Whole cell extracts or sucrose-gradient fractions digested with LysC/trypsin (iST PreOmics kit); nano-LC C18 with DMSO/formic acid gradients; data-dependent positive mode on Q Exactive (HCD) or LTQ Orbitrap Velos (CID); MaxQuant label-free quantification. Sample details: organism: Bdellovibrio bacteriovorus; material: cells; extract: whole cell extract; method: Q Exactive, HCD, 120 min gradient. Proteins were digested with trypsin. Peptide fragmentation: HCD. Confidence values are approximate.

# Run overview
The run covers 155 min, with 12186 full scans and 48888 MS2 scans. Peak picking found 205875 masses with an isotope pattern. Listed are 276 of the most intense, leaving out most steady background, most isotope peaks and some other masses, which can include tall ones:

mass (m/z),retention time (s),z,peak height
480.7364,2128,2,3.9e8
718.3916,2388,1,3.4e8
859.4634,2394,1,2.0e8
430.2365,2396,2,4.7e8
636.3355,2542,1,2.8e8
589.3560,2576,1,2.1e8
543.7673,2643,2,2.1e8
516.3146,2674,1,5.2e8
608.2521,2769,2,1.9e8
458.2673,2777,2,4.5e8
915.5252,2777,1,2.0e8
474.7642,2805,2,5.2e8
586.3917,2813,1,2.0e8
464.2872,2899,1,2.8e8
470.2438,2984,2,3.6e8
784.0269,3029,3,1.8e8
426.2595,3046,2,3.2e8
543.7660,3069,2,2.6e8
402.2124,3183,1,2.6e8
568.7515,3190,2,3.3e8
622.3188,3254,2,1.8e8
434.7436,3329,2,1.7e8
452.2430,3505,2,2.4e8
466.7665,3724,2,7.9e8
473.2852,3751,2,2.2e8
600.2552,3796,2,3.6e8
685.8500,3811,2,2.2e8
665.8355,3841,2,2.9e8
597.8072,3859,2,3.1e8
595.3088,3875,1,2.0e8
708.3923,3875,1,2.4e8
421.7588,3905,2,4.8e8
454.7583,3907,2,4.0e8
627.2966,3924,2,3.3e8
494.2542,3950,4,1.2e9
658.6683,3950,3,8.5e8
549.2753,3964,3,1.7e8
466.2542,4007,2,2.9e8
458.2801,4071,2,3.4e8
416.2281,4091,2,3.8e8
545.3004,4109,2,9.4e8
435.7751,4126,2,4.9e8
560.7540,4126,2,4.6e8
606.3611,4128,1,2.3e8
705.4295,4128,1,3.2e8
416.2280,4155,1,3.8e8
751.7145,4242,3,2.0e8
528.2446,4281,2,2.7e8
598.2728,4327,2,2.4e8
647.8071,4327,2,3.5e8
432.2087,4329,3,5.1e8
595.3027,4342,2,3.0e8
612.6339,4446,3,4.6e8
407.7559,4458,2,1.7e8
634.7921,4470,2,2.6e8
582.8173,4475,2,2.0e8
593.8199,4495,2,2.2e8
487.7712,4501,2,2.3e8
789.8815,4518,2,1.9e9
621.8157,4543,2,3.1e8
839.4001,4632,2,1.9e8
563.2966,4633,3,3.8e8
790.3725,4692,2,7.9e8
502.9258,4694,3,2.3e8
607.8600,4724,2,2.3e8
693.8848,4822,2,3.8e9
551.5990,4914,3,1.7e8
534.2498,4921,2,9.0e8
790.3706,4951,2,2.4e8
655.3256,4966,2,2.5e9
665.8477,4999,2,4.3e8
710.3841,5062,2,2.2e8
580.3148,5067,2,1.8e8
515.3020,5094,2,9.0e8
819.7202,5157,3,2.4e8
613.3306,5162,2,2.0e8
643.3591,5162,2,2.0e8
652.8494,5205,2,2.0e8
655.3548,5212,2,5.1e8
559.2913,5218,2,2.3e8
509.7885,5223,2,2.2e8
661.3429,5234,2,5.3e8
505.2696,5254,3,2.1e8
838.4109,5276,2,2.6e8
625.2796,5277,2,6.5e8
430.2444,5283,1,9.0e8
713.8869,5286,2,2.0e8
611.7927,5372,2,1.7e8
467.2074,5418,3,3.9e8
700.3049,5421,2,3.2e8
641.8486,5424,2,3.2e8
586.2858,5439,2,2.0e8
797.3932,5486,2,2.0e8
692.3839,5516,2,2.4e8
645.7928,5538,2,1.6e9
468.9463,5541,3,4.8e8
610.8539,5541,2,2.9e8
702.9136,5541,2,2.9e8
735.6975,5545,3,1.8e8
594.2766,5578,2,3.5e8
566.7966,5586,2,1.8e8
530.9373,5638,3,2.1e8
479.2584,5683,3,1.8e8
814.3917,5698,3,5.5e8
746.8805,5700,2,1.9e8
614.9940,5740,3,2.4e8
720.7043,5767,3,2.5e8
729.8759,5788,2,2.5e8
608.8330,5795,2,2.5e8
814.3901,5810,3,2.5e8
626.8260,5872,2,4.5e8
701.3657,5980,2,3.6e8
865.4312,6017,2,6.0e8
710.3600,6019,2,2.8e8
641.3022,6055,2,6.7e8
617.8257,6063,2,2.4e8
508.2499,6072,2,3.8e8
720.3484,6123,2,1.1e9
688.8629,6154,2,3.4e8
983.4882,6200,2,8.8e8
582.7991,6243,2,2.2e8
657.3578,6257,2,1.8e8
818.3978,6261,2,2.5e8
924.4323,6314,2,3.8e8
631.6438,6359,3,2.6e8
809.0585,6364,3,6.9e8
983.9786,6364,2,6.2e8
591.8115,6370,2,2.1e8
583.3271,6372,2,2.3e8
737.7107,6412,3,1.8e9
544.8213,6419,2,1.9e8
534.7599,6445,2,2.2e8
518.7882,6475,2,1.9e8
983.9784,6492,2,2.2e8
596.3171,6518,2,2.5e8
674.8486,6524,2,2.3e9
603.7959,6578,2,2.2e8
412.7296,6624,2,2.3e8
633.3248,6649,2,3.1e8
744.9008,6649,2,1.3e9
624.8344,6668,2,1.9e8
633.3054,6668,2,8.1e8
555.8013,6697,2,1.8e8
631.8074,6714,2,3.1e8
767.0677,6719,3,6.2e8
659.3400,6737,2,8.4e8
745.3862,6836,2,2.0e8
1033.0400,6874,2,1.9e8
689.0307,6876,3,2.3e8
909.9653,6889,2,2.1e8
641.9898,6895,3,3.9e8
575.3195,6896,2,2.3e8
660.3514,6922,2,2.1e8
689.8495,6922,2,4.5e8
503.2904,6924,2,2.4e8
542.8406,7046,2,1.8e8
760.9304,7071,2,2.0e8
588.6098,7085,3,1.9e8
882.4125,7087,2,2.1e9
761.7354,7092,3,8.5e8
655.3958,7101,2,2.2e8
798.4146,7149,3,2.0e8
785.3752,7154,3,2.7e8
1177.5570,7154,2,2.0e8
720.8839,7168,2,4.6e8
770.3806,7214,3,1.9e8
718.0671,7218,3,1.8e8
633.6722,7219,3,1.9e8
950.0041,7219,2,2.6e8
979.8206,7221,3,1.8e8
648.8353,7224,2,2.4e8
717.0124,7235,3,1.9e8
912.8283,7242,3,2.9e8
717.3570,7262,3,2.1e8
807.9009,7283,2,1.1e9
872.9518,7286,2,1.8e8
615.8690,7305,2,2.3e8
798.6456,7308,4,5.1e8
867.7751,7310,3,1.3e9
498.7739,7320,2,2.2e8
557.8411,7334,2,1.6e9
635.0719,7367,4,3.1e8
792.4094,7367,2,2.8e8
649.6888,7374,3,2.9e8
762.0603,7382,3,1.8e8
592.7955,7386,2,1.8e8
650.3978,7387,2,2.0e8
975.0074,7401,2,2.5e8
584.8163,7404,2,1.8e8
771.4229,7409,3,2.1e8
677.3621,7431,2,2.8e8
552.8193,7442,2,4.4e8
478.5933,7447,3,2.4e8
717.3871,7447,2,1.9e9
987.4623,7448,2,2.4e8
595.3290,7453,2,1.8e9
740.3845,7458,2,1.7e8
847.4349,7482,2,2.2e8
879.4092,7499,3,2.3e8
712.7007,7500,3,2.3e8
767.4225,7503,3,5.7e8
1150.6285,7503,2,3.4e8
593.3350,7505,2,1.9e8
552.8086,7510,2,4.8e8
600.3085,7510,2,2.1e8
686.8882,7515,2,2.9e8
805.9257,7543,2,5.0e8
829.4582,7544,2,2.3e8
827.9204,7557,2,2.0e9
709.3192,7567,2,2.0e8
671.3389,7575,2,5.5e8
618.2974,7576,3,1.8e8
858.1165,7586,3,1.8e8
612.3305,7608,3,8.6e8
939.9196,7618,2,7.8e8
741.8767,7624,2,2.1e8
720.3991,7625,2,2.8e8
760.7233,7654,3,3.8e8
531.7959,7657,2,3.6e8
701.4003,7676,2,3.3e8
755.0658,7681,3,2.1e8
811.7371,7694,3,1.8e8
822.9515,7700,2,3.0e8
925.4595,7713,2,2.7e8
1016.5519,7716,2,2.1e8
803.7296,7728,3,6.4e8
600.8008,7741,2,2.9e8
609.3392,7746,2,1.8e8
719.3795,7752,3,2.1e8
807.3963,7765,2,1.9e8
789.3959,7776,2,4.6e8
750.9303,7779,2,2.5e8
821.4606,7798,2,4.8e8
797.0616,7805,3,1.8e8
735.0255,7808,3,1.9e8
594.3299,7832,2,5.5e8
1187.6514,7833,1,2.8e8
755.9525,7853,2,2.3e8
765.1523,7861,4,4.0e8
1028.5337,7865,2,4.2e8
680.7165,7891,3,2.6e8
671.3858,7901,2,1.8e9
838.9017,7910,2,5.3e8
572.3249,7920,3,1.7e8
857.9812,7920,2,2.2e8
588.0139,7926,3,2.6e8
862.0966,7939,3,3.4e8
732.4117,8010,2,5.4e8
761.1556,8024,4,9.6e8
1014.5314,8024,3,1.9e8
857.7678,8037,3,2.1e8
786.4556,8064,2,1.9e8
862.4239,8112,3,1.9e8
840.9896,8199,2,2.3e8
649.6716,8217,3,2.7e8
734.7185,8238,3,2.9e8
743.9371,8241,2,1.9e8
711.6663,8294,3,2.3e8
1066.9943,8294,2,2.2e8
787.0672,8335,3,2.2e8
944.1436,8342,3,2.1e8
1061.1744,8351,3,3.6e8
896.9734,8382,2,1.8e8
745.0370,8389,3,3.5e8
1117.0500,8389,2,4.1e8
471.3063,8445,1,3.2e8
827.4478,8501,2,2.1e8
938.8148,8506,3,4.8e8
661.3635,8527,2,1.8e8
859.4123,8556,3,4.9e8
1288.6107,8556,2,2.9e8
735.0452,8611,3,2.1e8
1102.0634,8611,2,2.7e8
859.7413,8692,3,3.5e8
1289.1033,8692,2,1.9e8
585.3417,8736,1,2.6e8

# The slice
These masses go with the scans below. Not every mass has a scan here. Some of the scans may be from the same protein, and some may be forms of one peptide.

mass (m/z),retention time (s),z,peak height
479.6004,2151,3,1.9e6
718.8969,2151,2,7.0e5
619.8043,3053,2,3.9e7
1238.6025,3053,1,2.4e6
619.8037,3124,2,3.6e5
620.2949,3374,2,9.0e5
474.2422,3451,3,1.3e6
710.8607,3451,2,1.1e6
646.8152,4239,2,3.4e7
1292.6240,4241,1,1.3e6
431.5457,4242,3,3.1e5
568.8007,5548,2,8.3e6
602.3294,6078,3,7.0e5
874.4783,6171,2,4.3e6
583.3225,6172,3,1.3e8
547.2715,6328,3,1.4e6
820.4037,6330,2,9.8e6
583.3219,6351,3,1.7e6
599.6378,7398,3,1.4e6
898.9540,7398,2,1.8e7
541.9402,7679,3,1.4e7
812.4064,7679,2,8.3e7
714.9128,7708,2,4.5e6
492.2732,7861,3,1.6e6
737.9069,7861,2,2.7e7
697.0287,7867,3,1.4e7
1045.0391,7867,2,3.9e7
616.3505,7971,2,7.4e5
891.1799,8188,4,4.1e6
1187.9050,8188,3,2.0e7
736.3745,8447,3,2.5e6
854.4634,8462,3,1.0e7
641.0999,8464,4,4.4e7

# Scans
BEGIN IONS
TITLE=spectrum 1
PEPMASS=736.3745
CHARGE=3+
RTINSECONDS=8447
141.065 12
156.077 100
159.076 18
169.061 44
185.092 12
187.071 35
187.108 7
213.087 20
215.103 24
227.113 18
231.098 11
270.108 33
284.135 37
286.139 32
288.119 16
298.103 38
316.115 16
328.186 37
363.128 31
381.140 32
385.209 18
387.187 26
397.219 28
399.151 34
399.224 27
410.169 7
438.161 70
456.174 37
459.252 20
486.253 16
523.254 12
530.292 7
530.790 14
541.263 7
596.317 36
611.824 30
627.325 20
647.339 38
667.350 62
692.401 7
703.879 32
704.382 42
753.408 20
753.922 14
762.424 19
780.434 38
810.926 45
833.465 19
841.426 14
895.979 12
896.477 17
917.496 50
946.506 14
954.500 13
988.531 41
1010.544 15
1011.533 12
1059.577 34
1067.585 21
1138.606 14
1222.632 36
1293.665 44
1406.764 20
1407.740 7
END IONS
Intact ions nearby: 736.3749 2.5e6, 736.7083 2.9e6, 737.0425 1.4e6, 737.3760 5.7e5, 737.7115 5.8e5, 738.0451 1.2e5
Ranked matches:
  EGETGIDVIAYAAHIAAQLGAH 99%
Fragment annotation:
mz,ion
156.077,y1
159.076,a2
169.061,b2-H2O
187.071,b2
187.108,int(DV-CO)
213.087,int(ET-H2O)
215.103,int(DV)
227.113,y2
231.098,int(ET)
284.135,y3
286.139,int(GID)
288.119,a3
298.103,b3-H2O
316.115,b3
328.186,int(IDV)
385.209,int(GIDV)
387.187,int(TGID)
397.219,y4
399.151,b4-H2O
399.224,int(DVIA)
456.174,b5-H2O
459.252,y9^2
486.253,y10-NH3^2
530.292,y11^2
596.317,y6
611.824,y12^2
647.339,y13^2
667.350,y7
703.879,y14^2
704.382,y14^2 isotope
753.408,y15^2
780.434,y8
810.926,y16^2
895.979,y18^2
896.477,y18^2 isotope
917.496,y9
946.506,y19^2
988.531,y10
1059.577,y11
1222.632,y12
1293.665,y13
1406.764,y14

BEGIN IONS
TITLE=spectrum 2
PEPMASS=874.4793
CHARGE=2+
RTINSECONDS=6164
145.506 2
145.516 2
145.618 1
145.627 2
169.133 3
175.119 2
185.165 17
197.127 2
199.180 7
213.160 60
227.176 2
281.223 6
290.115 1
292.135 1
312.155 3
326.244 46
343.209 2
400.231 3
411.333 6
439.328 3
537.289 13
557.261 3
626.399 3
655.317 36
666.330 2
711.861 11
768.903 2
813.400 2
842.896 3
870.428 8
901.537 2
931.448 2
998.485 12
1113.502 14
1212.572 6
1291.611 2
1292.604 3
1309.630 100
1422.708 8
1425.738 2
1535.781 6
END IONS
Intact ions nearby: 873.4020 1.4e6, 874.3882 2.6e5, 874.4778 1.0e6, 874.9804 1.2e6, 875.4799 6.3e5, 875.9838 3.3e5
Ranked matches:
  LVILPVDQGFEHGPAR 99%
Fragment annotation:
mz,ion
169.133,int(PV-CO)
175.119,y1
185.165,a2
197.127,int(PV)
199.180,int(IL-CO)
213.160,b2
227.176,int(IL)
312.155,int(PVD)
326.244,b3
343.209,y3
400.231,y4
411.333,a4
439.328,b4
537.289,y5
557.261,y10^2
655.317,y12^2
666.330,y6
711.861,y13^2
813.400,y7
870.428,y8
998.485,y9
1113.502,y10
1212.572,y11
1291.611,y12-H2O
1292.604,y12-NH3
1309.630,y12
1422.708,y13
1535.781,y14

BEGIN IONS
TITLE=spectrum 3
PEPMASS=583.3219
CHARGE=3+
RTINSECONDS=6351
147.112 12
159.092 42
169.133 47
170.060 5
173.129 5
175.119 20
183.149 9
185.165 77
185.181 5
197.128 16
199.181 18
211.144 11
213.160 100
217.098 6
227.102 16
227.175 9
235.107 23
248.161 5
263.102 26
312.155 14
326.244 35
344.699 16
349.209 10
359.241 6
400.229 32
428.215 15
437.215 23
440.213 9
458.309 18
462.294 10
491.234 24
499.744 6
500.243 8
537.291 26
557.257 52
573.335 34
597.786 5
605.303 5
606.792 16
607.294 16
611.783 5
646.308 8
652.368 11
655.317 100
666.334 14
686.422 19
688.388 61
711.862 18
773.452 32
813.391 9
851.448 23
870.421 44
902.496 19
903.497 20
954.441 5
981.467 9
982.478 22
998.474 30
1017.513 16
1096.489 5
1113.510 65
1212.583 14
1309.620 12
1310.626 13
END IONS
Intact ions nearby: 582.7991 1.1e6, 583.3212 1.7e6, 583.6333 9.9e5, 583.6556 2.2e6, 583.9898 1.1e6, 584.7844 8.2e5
The same neutral mass as scan 2, in a different charge state, but 3 min later. Shared peaks include that scan's y8, y9, y10, y10^2, y11, y12, y12^2 and y13^2.
Ranked matches:
  LVILPVDQGFEHGPAR 99%
Fragment annotation:
mz,ion
169.133,int(PV-CO)
175.119,y1
183.149,int(LP-CO)
185.165,a2
197.128,int(PV)
199.181,int(IL-CO)
211.144,int(LP)
213.160,b2
227.175,int(IL)
312.155,int(PVD)
326.244,b3
400.229,y4
440.213,int(PVDQ)
491.234,y9-NH3^2
499.744,y9^2
537.291,y5
557.257,y10^2
597.786,y11-H2O^2
606.792,y11^2
607.294,y11^2 isotope
646.308,y12-H2O^2
655.317,y12^2
666.334,y6
711.862,y13^2
813.391,y7
870.421,y8
981.467,y9-NH3
998.474,y9
1096.489,y10-NH3
1113.510,y10
1212.583,y11
1309.620,y12
1310.626,y12 isotope
Further peaks fit a co-eluting peptide: FDESIDVALR/2 at m/z 582.80, with b2 263.102, y3 359.241, y4 458.309, y5 573.335, y6 686.422, y7 773.452, y8 902.496

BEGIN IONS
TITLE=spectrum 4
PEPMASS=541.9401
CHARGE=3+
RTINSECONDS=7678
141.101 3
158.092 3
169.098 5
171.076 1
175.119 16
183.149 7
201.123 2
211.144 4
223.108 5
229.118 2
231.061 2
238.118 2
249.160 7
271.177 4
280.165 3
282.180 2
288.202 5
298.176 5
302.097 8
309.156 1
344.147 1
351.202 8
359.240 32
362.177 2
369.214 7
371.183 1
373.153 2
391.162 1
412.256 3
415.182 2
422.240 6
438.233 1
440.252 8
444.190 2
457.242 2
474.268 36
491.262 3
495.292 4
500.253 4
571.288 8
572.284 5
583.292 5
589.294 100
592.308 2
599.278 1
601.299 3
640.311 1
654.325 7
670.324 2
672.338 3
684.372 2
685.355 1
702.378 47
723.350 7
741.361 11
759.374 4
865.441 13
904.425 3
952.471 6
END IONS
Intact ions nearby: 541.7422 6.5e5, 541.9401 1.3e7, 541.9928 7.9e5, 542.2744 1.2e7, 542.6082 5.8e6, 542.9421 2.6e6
Ranked matches:
  APISAMTSYIDDALR 99%
Fragment annotation:
mz,ion
141.101,a2
158.092,y1-NH3
169.098,b2
175.119,y1
183.149,int(PI-CO)
201.123,int(IS)
211.144,int(PI)
229.118,int(ID)
231.061,int(DD)
271.177,y2-NH3
280.165,int(PIS-H2O)
282.180,b3
288.202,y2
298.176,int(PIS)
302.097,int(DDA)
344.147,int(IDD)
351.202,b4-H2O
359.240,y3
369.214,b4
391.162,int(SAMT)
412.256,a5
415.182,int(IDDA)
422.240,b5-H2O
440.252,b5
457.242,y4-NH3
474.268,y4
500.253,int(PISAM)
571.288,b6
589.294,y5
601.299,int(PISAMT)
654.325,b7-H2O
672.338,b7
684.372,y6-H2O
685.355,y6-NH3
702.378,y6
741.361,b8-H2O
759.374,b8
865.441,y7
904.425,b9-H2O
952.471,y8

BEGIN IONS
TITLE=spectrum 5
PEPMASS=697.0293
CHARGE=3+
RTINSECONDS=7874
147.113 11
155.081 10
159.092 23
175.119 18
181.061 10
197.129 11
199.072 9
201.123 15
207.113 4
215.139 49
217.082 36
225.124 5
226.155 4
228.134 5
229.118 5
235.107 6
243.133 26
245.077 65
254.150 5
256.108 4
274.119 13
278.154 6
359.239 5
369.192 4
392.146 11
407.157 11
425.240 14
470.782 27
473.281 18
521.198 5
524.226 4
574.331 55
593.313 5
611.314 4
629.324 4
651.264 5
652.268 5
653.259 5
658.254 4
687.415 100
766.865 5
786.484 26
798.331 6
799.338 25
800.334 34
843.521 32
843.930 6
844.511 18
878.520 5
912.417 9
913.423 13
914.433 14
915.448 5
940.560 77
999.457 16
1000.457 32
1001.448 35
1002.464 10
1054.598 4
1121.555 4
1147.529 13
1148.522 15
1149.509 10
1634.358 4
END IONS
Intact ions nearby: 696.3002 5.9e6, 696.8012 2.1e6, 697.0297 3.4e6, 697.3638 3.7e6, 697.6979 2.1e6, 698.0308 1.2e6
Ranked matches:
  EILSWYGADNPGVLTNLAR 99%
Fragment annotation:
mz,ion
155.081,int(PG)
159.092,imm. W
175.119,y1
201.123,int(LS)
215.139,a2
225.124,b2-H2O
228.134,int(NL)
243.133,b2
254.150,int(PGV)
256.108,int(SW-H2O)
274.119,int(SW)
359.239,y3
407.157,int(YGAD)
425.240,b4-H2O
470.782,y9^2
473.281,y4
574.331,y5
611.314,b5-H2O
629.324,b5
687.415,y6
786.484,y7
940.560,y9
1054.598,y10
1149.509,b10

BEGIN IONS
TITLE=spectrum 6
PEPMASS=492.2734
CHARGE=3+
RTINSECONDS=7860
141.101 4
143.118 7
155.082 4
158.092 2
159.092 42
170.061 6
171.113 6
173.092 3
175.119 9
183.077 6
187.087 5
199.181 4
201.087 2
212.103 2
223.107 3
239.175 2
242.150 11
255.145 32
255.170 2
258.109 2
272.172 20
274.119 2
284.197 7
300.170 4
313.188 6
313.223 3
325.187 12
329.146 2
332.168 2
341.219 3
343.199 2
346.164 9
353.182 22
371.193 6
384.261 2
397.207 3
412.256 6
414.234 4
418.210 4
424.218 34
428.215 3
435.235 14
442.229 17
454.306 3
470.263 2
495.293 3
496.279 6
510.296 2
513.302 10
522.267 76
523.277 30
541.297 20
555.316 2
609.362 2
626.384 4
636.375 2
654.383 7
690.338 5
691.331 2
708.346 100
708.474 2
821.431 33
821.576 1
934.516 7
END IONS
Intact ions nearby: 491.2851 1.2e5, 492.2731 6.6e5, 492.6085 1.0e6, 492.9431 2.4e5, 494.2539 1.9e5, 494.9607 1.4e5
Ranked matches:
  EAGLAVIIWSYPR 99%
Fragment annotation:
mz,ion
143.118,int(GL-CO)
158.092,y1-NH3
159.092,imm. W
171.113,int(GL)
173.092,a2
175.119,y1
183.077,b2-H2O
201.087,b2
242.150,int(AGL)
255.145,y2-NH3
258.109,b3
272.172,y2
274.119,int(WS)
284.197,int(LAV)
300.170,int(IW)
313.188,int(AGLA)
341.219,int(GLAV)
343.199,a4
346.164,y5-NH3^2
353.182,b4-H2O
371.193,b4
414.234,a5
418.210,y3-NH3
424.218,b5-H2O
435.235,y3
442.229,b5
513.302,a6
522.267,y4
541.297,b6
609.362,y10^2
626.384,a7
636.375,b7-H2O
654.383,b7
690.338,y5-H2O
708.346,y5
821.431,y6
934.516,y7

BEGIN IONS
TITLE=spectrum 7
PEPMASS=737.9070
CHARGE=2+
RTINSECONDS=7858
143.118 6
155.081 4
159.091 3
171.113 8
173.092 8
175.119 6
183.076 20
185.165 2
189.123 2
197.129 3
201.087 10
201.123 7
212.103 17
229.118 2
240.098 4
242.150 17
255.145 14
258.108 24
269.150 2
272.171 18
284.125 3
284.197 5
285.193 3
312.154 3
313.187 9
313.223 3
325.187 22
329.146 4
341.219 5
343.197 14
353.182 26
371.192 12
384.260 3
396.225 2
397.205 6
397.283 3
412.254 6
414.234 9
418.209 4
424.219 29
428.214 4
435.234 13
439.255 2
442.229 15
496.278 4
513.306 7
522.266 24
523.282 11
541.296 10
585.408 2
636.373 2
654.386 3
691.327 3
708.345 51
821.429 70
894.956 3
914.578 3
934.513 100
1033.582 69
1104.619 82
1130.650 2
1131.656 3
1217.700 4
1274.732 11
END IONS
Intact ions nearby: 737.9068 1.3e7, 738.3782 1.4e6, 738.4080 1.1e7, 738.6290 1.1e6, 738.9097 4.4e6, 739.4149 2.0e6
Same neutral mass as scan 6, in a different charge state and at about the same time. The peaks in common include scan 6's b7, y1, y2, y3, y4, y5, y6 and y7.
Ranked matches:
  EAGLAVIIWSYPR 99%
Fragment annotation:
mz,ion
143.118,int(GL-CO)
159.091,imm. W
171.113,int(GL)
173.092,a2
175.119,y1
183.076,b2-H2O
201.087,b2
240.098,b3-H2O
242.150,int(AGL)
255.145,y2-NH3
258.108,b3
272.171,y2
284.197,int(LAV)
313.187,int(AGLA)
341.219,int(GLAV)
343.197,a4
353.182,b4-H2O
371.192,b4
397.283,int(LAVI)
414.234,a5
418.209,y3-NH3
424.219,b5-H2O
435.234,y3
442.229,b5
513.306,a6
522.266,y4
523.282,b6-H2O
541.296,b6
636.373,b7-H2O
654.386,b7
708.345,y5
821.429,y6
934.513,y7
1033.582,y8
1104.619,y9
1217.700,y10
1274.732,y11

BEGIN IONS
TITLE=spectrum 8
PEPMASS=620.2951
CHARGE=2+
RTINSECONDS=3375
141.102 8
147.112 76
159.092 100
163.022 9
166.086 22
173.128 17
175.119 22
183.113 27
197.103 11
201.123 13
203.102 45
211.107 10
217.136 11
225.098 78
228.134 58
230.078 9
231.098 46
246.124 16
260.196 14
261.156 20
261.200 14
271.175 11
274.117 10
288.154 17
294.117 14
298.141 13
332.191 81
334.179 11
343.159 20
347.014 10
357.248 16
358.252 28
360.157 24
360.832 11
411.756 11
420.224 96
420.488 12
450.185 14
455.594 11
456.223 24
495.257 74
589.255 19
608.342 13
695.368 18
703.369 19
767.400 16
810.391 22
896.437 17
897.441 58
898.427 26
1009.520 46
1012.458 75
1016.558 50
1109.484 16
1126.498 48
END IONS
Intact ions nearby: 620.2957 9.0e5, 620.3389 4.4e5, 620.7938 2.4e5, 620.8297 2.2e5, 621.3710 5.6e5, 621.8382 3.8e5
Ranked matches:
  INN(deam)SDSLYANK 99%
Fragment annotation:
mz,ion
147.112,y1
211.107,b2-NH3
228.134,b2
261.156,y2
332.191,y3
343.159,b3
495.257,y4
608.342,y5
695.368,y6
810.391,y7
897.441,y8
1012.458,y9
1109.484,y10-NH3
1126.498,y10

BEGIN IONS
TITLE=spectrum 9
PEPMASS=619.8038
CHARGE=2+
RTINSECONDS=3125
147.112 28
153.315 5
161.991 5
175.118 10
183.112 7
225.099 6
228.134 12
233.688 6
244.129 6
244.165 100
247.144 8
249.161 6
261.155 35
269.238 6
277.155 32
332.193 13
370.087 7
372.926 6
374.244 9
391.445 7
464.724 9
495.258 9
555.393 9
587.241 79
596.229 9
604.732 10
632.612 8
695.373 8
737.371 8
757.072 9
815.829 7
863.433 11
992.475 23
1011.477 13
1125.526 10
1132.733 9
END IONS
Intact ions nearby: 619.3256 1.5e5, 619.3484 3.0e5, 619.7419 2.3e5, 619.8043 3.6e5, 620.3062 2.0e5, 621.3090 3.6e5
Against scan 8, this peptide measures about 0.98 Da lighter. Recurring here: scan 8's b2, y1, y2, y3, y4 and y6. Moved by the same mass: scan 8's y9 to 1011.477, y10 to 1125.526.
Ranked matches:
  INNSDSLYANK 99%
Fragment annotation:
mz,ion
147.112,y1
228.134,b2
244.129,y2-NH3
261.155,y2
332.193,y3
495.258,y4
695.373,y6
1011.477,y9
1125.526,y10

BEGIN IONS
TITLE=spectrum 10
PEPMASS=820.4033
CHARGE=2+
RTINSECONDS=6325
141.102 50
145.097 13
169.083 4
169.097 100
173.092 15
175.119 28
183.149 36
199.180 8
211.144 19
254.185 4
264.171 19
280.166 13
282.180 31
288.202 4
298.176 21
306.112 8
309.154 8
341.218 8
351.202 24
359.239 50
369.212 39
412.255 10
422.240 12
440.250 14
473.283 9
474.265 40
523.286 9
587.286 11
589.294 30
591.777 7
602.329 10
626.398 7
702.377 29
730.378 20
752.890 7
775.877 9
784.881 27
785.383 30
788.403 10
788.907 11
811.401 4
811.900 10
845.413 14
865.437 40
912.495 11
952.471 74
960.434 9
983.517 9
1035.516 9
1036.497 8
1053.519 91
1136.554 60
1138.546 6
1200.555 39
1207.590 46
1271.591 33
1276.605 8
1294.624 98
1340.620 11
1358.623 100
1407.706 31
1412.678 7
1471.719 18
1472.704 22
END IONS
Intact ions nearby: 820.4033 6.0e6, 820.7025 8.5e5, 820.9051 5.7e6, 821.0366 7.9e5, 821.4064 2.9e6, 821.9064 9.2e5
Against scan 4, this peptide measures about 15.99 Da heavier. Shared peaks include that scan's y1, y2, y3, y4, y5, y6, y7 and y8. Shifted by that mass: that scan's b6 to 587.286.
Ranked matches:
  APISAM(ox)TSYIDDALR 99%
Fragment annotation:
mz,ion
141.102,a2
169.097,b2
175.119,y1
183.149,int(PI-CO)
211.144,int(PI)
254.185,a3
264.171,b3-H2O
280.166,int(PIS-H2O)
282.180,b3
288.202,y2
298.176,int(PIS)
306.112,int(SAM(ox))
341.218,a4
351.202,b4-H2O
359.239,y3
369.212,b4
412.255,a5
422.240,b5-H2O
440.250,b5
474.265,y4
523.286,b6-CH4SO
587.286,b6
589.294,y5
591.777,y10-H2O^2
702.377,y6
775.877,y14-H2O^2
784.881,y14^2
785.383,y14^2 isotope
788.403,precursor-CH4SO^2
788.907,precursor-CH4SO^2 isotope
811.401,precursor-H2O^2
865.437,y7
952.471,y8
1035.516,y9-H2O
1036.497,y9-NH3
1053.519,y9
1136.554,y10-CH4SO
1200.555,y10
1207.590,y11-CH4SO
1271.591,y11
1294.624,y12-CH4SO
1340.620,y12-H2O
1358.623,y12
1407.706,y13-CH4SO
1471.719,y13

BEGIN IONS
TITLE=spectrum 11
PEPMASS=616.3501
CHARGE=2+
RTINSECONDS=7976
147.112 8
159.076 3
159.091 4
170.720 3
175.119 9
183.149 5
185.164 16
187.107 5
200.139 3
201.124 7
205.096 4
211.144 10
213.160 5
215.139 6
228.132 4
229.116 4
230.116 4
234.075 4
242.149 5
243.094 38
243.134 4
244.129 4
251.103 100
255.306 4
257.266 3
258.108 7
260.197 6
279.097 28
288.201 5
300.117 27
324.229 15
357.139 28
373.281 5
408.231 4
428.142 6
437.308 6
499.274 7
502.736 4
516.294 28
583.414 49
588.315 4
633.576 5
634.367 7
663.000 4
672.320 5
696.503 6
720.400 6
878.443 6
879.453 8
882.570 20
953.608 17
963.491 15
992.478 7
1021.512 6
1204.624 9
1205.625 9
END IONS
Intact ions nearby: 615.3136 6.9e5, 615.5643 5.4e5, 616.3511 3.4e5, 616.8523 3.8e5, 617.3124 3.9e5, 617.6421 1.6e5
Ranked matches:
  DYAGEIPLILK 99%
Fragment annotation:
mz,ion
147.112,y1
251.103,a2
258.108,int(AGE)
260.197,y2
279.097,b2
324.229,int(IPL)
373.281,y3
437.308,int(IPLI)
583.414,y5
696.503,y6
882.570,y8
953.608,y9

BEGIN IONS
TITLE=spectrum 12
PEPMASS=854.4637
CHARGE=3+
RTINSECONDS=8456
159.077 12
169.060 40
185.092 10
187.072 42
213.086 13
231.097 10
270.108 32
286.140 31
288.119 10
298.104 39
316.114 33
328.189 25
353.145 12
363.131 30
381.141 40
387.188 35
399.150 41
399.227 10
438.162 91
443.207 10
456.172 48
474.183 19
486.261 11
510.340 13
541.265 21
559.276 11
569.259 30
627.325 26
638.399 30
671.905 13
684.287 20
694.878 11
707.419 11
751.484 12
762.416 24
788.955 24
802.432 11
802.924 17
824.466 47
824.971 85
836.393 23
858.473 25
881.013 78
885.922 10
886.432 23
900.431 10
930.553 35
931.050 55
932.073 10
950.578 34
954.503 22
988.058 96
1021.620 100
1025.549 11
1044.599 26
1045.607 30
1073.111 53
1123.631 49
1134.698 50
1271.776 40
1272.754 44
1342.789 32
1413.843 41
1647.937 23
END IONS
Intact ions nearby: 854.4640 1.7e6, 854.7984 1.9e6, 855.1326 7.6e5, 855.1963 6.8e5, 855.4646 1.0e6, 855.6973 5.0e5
Against scan 1, the neutral mass is about 354.27 Da heavier. Recurring here: that scan's b2 and b3. Moved by the same mass: scan 1's y1 to 510.340 (y4 here), y3 to 638.399 (y6 here), y4 to 751.484 (y7 here), y6 to 950.578 (y9 here), y7 to 1021.620 (y10 here).
Ranked matches:
  EGETGIDVIAYAAHIAAQLGAHIIK 99%
Fragment annotation:
mz,ion
159.077,a2
169.060,b2-H2O
187.072,b2
213.086,int(ET-H2O)
231.097,int(ET)
286.140,int(GID)
288.119,a3
298.104,b3-H2O
316.114,b3
328.189,int(IDV)
387.188,int(TGID)
399.150,b4-H2O
399.227,int(DVIA)
443.207,int(YAAH)
456.172,b5-H2O
474.183,b5
510.340,y4
569.259,b6-H2O
638.399,y6
671.905,y13^2
684.287,b7-H2O
707.419,y14^2
751.484,y7
788.955,y15^2
824.466,y16^2
824.971,y16^2 isotope
881.013,y17^2
930.553,y18^2
931.050,y18^2 isotope
950.578,y9
988.058,y19^2
1021.620,y10
1044.599,y20^2
1073.111,y21^2
1123.631,y22^2
1134.698,y11
1271.776,y12
1342.789,y13
1413.843,y14
1647.937,y16

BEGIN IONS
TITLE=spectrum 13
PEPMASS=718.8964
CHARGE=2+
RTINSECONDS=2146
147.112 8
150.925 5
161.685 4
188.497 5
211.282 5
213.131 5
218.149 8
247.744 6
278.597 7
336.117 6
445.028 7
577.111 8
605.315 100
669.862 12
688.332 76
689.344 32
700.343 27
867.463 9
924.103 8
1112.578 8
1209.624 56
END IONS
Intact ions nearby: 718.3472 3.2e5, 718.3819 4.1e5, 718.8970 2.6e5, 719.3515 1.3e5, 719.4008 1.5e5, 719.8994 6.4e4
Ranked matches:
  VKPSSAHLEQAAAK 90%
Fragment annotation:
mz,ion
147.112,y1
218.149,y2
605.315,y12^2
867.463,y8
1112.578,y11
1209.624,y12

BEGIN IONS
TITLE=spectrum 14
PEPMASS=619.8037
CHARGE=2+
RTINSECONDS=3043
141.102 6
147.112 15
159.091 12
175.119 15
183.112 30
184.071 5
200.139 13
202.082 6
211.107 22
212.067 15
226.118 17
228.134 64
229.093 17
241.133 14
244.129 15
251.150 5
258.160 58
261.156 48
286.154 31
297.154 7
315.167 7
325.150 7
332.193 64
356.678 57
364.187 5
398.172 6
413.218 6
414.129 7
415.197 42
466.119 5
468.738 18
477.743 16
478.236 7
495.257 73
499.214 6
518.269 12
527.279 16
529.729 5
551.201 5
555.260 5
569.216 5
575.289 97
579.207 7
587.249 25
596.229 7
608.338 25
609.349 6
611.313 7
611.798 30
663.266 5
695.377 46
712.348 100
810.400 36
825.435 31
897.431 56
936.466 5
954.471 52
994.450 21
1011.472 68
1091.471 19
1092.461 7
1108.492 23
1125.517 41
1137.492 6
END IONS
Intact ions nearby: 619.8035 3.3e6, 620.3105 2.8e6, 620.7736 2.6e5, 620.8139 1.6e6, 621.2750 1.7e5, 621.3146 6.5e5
Same precursor as scan 9. Recurring here: that scan's b2, y1, y2, y3, y4, y6, y9 and y10.
Ranked matches:
  INNSDSLYANK 99%
Fragment annotation:
mz,ion
147.112,y1
184.071,int(NS-H2O)
200.139,a2
202.082,int(NS)
211.107,b2-NH3
228.134,b2
229.093,int(NN)
244.129,y2-NH3
261.156,y2
315.167,y3-NH3
325.150,b3-NH3
332.193,y3
364.187,int(SLY)
495.257,y4
608.338,y5
695.377,y6
810.400,y7
897.431,y8
994.450,y9-NH3
1011.472,y9
1108.492,y10-NH3
1125.517,y10

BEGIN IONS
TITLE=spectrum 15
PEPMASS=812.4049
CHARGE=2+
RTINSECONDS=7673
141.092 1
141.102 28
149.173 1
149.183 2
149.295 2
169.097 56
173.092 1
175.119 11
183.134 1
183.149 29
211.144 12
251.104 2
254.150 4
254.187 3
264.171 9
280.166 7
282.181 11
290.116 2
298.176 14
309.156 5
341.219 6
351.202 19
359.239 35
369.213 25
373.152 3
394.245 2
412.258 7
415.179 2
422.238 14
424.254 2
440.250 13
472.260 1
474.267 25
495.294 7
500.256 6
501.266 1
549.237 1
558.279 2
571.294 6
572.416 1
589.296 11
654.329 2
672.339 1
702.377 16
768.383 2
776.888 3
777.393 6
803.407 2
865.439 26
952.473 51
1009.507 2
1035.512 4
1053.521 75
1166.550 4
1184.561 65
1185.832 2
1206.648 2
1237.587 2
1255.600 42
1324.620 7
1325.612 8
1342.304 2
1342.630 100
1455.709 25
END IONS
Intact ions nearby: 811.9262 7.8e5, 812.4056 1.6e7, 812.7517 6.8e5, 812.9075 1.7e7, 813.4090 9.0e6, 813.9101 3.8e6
Same neutral mass as scan 4, at another charge and at about the same time. The peaks in common include scan 4's b7, y1, y3, y4, y5, y6, y7 and y8.
Ranked matches:
  APISAMTSYIDDALR 99%
Fragment annotation:
mz,ion
141.102,a2
169.097,b2
175.119,y1
183.149,int(PI-CO)
211.144,int(PI)
251.104,int(SY)
254.187,a3
264.171,b3-H2O
280.166,int(PIS-H2O)
282.181,b3
290.116,int(SAM)
298.176,int(PIS)
341.219,a4
351.202,b4-H2O
359.239,y3
369.213,b4
412.258,a5
422.238,b5-H2O
440.250,b5
474.267,y4
500.256,int(PISAM)
571.294,b6
589.296,y5
654.329,b7-H2O
672.339,b7
702.377,y6
776.888,y14^2
803.407,precursor-H2O^2
865.439,y7
952.473,y8
1035.512,b10
1053.521,y9
1166.550,y10-H2O
1184.561,y10
1237.587,y11-H2O
1255.600,y11
1324.620,y12-H2O
1325.612,y12-NH3
1342.630,y12
1455.709,y13

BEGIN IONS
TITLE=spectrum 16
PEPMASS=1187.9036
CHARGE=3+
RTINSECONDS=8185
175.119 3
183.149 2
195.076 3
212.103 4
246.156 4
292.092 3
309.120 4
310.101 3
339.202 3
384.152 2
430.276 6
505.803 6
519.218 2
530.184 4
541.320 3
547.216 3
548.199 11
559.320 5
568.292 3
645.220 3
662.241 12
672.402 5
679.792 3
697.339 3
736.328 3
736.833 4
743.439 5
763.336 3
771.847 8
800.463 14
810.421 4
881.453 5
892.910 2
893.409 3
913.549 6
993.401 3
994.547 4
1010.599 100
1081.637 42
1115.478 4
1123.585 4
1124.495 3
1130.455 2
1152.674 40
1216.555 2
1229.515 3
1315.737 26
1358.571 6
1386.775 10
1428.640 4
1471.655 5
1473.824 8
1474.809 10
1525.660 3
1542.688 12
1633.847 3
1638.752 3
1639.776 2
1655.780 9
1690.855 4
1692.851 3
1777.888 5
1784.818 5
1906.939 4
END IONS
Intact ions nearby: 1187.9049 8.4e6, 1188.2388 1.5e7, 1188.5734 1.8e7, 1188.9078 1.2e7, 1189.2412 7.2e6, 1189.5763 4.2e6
Ranked matches:
  NPDGYDPAYHVELAIESGC(cam)SAYAAPLGAIEAIAR 99%
Fragment annotation:
mz,ion
175.119,y1
195.076,b2-NH3
212.103,b2
246.156,y2
309.120,b3-H2O
310.101,b3-NH3
339.202,int(APLG)
384.152,b4
430.276,y4
505.803,y10^2
519.218,a5
530.184,b5-NH3
541.320,y11^2
547.216,b5
548.199,int(PDGYD)
559.320,y5
568.292,int(PAYHV)
645.220,b6-NH3
662.241,b6
672.402,y6
679.792,b12^2
736.328,b13^2
736.833,b13^2 isotope
743.439,y7
763.336,b14-NH3^2
771.847,b14^2
800.463,y8
892.910,b16^2
893.409,b16^2 isotope
913.549,y9
993.401,b9
1010.599,y10
1081.637,y11
1115.478,b21-NH3^2
1130.455,b10
1152.674,y12
1229.515,b11
1315.737,y13
1358.571,b12
1386.775,y14
1471.655,b13
1525.660,b14-NH3
1542.688,b14
1633.847,y16
1638.752,b15-NH3
1655.780,b15
1690.855,y17
1777.888,y18
1784.818,b16
1906.939,y19

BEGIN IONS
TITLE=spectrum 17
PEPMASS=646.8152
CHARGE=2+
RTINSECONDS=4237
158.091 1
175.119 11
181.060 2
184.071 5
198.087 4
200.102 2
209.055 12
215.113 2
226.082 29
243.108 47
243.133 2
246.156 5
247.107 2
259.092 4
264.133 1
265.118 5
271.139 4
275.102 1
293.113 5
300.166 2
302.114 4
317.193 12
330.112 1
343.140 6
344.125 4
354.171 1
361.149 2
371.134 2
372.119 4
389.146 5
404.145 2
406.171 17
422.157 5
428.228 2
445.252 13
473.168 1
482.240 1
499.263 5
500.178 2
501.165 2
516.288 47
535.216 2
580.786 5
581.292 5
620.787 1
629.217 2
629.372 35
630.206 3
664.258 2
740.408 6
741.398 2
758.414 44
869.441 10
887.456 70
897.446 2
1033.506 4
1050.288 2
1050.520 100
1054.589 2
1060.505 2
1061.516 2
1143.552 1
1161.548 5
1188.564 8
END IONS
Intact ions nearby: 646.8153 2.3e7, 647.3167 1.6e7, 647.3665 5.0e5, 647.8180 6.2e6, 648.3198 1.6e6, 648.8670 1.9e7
Ranked matches:
  NQYEEIAQAAR 99%
Fragment annotation:
mz,ion
158.091,y1-NH3
175.119,y1
200.102,int(AQ)
215.113,a2
226.082,b2-NH3
243.108,b2
243.133,int(EI)
246.156,y2
259.092,int(EE)
265.118,int(YE-CO)
271.139,int(AQA)
275.102,int(YE-H2O)
293.113,int(YE)
300.166,y3-NH3
317.193,y3
389.146,b3-NH3
404.145,int(YEE-H2O)
406.171,b3
422.157,int(YEE)
428.228,y4-NH3
445.252,y4
499.263,y5-NH3
516.288,y5
535.216,b4
580.786,y10-H2O^2
581.292,y10-H2O^2 isotope
629.372,y6
664.258,b5
740.408,y7-H2O
758.414,y7
869.441,y8-H2O
887.456,y8
1050.520,y9
1161.548,y10-NH3

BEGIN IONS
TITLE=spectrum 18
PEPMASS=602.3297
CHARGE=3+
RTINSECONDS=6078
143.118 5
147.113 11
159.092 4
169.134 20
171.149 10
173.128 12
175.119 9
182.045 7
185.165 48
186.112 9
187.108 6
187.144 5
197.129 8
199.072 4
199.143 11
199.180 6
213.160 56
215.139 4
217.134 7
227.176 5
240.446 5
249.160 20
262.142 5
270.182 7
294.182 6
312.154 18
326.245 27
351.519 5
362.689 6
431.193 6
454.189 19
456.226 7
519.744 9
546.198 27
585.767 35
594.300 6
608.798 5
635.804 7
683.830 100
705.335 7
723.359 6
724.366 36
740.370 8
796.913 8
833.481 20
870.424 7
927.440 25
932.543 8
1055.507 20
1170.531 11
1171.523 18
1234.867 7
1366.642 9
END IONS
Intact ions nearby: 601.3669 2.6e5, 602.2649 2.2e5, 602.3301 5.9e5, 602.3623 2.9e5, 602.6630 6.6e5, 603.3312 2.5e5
Relative to scan 2, the neutral mass is about 57.02 Da heavier. The peaks in common include scan 2's b2, b3 and y1. Shifted by that mass: scan 2's y6 to 723.359, y7 to 870.424, y8 to 927.440, y9 to 1055.507, y10 to 1170.531.
Ranked matches:
  LVILPVDQGFEH(cam)GPAR 70%
Fragment annotation:
mz,ion
169.134,int(PV-CO)
175.119,y1
185.165,a2
197.129,int(PV)
199.180,int(IL-CO)
213.160,b2
227.176,int(IL)
312.154,int(PVD)
326.245,b3
519.744,y9-NH3^2
585.767,y10^2
683.830,y12^2
705.335,y6-H2O
723.359,y6
740.370,y13^2
796.913,y14^2
870.424,y7
927.440,y8
1055.507,y9
1170.531,y10
1366.642,y12

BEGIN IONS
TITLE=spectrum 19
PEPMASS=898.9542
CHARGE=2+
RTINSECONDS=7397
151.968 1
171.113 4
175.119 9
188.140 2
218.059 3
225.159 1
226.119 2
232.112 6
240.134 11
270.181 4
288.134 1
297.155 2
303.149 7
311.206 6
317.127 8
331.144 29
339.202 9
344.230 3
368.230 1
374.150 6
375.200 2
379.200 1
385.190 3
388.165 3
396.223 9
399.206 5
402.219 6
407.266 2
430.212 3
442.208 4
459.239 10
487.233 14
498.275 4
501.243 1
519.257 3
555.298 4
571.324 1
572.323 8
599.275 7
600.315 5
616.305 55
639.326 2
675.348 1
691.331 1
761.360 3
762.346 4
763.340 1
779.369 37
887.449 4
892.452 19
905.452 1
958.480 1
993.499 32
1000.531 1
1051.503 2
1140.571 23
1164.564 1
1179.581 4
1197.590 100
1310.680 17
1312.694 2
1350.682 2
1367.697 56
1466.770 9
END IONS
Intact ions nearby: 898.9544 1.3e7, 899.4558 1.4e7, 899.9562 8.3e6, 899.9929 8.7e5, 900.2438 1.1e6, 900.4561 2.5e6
Ranked matches:
  LGC(cam)VGIGFTIYPGSAER 99%
Fragment annotation:
mz,ion
171.113,b2
175.119,y1
218.059,int(GC(cam))
270.181,int(VGI)
303.149,a3
317.127,int(GC(cam)V)
331.144,b3
374.150,int(GC(cam)VG)
375.200,y3
402.219,a4
430.212,b4
459.239,a5
487.233,b5
501.243,y5-H2O
519.257,y5
572.323,a6
599.275,y6-NH3
600.315,b6
616.305,y6
639.326,b7-H2O
675.348,y13-H2O^2
761.360,y7-H2O
762.346,y7-NH3
779.369,y7
887.449,b9-H2O
892.452,y8
905.452,b9
993.499,y9
1000.531,b10-H2O
1140.571,y10
1179.581,y11-H2O
1197.590,y11
1310.680,y12
1350.682,y13-NH3
1367.697,y13
1466.770,y14

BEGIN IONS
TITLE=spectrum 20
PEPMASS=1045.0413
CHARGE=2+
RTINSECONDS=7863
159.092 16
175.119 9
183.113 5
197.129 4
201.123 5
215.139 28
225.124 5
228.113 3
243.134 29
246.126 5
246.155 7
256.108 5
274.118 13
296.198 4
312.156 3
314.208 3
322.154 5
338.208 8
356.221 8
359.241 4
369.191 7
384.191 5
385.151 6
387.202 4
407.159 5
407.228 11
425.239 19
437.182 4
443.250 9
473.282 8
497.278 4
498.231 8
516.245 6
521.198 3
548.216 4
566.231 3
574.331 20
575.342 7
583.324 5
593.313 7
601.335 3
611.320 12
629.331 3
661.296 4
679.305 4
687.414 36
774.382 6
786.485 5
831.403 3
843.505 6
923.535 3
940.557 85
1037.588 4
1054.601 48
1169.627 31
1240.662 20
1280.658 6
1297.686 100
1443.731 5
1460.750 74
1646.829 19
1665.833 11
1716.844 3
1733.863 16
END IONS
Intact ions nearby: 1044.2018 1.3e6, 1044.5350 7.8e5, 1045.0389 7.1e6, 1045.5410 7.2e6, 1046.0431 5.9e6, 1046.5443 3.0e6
The same neutral mass as scan 5, at another charge and at about the same time. The peaks in common include that scan's y1, y3, y4, y5, y6, y7, y9 and y10.
Ranked matches:
  EILSWYGADNPGVLTNLAR 99%
Fragment annotation:
mz,ion
159.092,imm. W
175.119,y1
183.113,int(LS-H2O)
201.123,int(LS)
215.139,a2
225.124,b2-H2O
243.134,b2
246.126,int(SW-CO)
246.155,y2
256.108,int(SW-H2O)
274.118,int(SW)
296.198,int(ILS-H2O)
314.208,int(ILS)
338.208,b3-H2O
356.221,b3
359.241,y3
369.191,int(LSW-H2O)
387.202,int(LSW)
407.159,int(YGAD)
425.239,b4-H2O
437.182,int(SWY)
443.250,b4
473.282,y4
574.331,y5
601.335,a5
611.320,b5-H2O
629.331,b5
687.414,y6
774.382,b6-H2O
786.485,y7
831.403,b7-H2O
843.505,y8
923.535,y9-NH3
940.557,y9
1054.601,y10
1169.627,y11
1240.662,y12
1280.658,y13-NH3
1297.686,y13
1443.731,y14-NH3
1460.750,y14
1646.829,y15
1716.844,y16-NH3
1733.863,y16

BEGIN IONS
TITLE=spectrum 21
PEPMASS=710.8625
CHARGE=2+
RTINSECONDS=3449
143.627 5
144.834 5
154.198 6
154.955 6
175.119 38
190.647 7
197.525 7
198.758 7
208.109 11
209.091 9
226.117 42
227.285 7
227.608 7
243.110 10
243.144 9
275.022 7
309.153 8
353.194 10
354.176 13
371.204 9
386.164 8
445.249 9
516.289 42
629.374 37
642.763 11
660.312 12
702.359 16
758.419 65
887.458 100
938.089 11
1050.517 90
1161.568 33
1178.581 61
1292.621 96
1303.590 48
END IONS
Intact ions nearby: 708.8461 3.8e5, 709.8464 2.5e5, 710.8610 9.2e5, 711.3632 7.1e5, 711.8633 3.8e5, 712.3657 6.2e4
Compared with scan 17, the neutral mass is about 128.09 Da heavier. The peaks in common include that scan's y1, y4, y5, y6, y7, y8 and y9. Shifted by that mass: that scan's b2 to 371.204 (b3 here).
Ranked matches:
  KNQYEEIAQAAR 99%
Fragment annotation:
mz,ion
175.119,y1
226.117,b2-NH3
243.110,int(NQ)
243.144,b2
353.194,b3-H2O
354.176,b3-NH3
371.204,b3
445.249,y4
516.289,y5
629.374,y6
758.419,y7
887.458,y8
1050.517,y9
1178.581,y10
1292.621,y11

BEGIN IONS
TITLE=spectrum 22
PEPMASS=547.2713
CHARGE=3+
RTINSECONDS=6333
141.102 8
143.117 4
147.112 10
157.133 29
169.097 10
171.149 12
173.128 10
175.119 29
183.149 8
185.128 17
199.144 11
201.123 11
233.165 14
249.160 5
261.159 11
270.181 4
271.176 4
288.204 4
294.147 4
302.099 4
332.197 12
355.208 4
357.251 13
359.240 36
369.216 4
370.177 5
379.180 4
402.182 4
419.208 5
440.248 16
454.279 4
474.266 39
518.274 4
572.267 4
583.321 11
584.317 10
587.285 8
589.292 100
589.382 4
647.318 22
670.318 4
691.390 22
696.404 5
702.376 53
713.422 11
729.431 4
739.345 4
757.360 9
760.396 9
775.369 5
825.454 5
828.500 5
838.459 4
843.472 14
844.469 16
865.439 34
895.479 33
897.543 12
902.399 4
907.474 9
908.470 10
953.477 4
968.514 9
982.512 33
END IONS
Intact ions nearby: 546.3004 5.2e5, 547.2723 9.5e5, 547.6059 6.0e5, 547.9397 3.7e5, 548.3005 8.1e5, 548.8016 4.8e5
The same neutral mass as scan 10, in a different charge state and at about the same time. Shared peaks include that scan's b6, y1, y2, y3, y4, y5, y6 and y7.
Ranked matches:
  APISAM(ox)TSYIDDALR 99%
Fragment annotation:
mz,ion
141.102,a2
157.133,int(AL-CO)
169.097,b2
173.128,int(IS-CO)
175.119,y1
185.128,int(AL)
201.123,int(IS)
271.176,y2-NH3
288.204,y2
302.099,int(DDA)
359.240,y3
369.216,b4
440.248,b5
474.266,y4
572.267,y5-NH3
587.285,b6
589.292,y5
670.318,b7-H2O
702.376,y6
757.360,b8-H2O
775.369,b8
865.439,y7

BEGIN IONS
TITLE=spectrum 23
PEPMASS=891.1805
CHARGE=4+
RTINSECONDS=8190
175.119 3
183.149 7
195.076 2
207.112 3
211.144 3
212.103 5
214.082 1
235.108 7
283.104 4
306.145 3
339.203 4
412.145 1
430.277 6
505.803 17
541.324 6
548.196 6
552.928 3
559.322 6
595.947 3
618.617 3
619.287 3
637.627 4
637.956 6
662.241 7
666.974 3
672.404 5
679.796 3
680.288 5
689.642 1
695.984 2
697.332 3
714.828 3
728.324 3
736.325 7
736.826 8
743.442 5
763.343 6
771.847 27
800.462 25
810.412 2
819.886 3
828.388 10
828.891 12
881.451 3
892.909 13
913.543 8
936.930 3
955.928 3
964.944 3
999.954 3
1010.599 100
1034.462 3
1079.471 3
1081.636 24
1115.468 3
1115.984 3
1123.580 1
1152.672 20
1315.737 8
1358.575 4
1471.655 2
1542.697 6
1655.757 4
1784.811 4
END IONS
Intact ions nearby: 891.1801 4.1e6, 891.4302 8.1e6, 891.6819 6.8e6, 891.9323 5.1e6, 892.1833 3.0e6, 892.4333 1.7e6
The same neutral mass as scan 16, at another charge and at about the same time. Recurring here: scan 16's y8, y9, y10, y10^2, y11, y11^2, y12 and y13.
Ranked matches:
  NPDGYDPAYHVELAIESGC(cam)SAYAAPLGAIEAIAR 99%
Fragment annotation:
mz,ion
175.119,y1
183.149,int(PL-CO)
195.076,b2-NH3
207.112,int(AY-CO)
211.144,int(PL)
212.103,b2
235.108,int(AY)
306.145,int(AYA)
339.203,int(APLG)
430.277,y4
505.803,y10^2
541.324,y11^2
548.196,int(PDGYD)
559.322,y5
662.241,b6
672.404,y6
697.332,int(PAYHVE)
736.325,b13^2
736.826,b13^2 isotope
743.442,y7
771.847,b14^2
800.462,y8
828.388,b15^2
828.891,b15^2 isotope
892.909,b16^2
913.543,y9
955.928,b18-H2O^2
964.944,b18^2
1010.599,y10
1079.471,b20-H2O^2
1081.636,y11
1115.468,b21-NH3^2
1152.672,y12
1315.737,y13
1358.575,b12
1471.655,b13
1542.697,b14
1655.757,b15
1784.811,b16

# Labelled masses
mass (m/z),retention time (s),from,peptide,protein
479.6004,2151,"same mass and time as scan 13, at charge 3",VKPSSAHLEQAAAK,fba
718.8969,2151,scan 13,VKPSSAHLEQAAAK,fba
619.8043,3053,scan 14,INNSDSLYANK,fba
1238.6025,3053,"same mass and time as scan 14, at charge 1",INNSDSLYANK,fba
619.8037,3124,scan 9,INNSDSLYANK,fba
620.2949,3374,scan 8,INN(deam)SDSLYANK,fba
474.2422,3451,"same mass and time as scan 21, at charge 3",KNQYEEIAQAAR,fba
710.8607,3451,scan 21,KNQYEEIAQAAR,fba
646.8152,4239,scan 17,NQYEEIAQAAR,fba
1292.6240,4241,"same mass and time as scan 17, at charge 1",NQYEEIAQAAR,fba
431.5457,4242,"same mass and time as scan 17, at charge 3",NQYEEIAQAAR,fba
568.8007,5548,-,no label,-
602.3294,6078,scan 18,LVILPVDQGFEH(cam)GPAR (uncertain),"fba, if the peptide is right"
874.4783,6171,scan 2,LVILPVDQGFEHGPAR,fba
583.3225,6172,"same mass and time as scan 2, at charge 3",LVILPVDQGFEHGPAR,fba
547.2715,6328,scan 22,APISAM(ox)TSYIDDALR,fba
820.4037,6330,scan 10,APISAM(ox)TSYIDDALR,fba
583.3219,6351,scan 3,LVILPVDQGFEHGPAR,fba
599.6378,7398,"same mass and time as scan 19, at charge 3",LGC(cam)VGIGFTIYPGSAER,fba
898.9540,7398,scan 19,LGC(cam)VGIGFTIYPGSAER,fba
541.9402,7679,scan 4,APISAMTSYIDDALR,fba
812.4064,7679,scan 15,APISAMTSYIDDALR,fba
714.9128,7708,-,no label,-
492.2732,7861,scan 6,EAGLAVIIWSYPR,fba
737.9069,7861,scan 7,EAGLAVIIWSYPR,fba
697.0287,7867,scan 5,EILSWYGADNPGVLTNLAR,fba
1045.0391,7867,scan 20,EILSWYGADNPGVLTNLAR,fba
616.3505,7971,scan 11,DYAGEIPLILK,fba
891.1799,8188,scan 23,NPDGYDPAYHVELAIESGC(cam)SAYAAPLGAIEAIAR,fba
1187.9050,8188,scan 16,NPDGYDPAYHVELAIESGC(cam)SAYAAPLGAIEAIAR,fba
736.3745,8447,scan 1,EGETGIDVIAYAAHIAAQLGAH,fba
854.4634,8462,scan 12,EGETGIDVIAYAAHIAAQLGAHIIK,fba
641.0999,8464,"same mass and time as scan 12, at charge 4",EGETGIDVIAYAAHIAAQLGAHIIK,fba

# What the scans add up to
- Scans 1, 2, 3, 4, 5, 6, 7, 8, 9, 10, 11, 12, 13, 14, 15, 16, 17, 19, 20, 21, 22 and 23: 13 peptides of fructose-bisphosphate aldolase (fba, Q6MKP8). These scans cover residues 7-25, 38-53, 58-157, 161-173 and 180-218 of its 307 residues. Scan 18 may belong here too.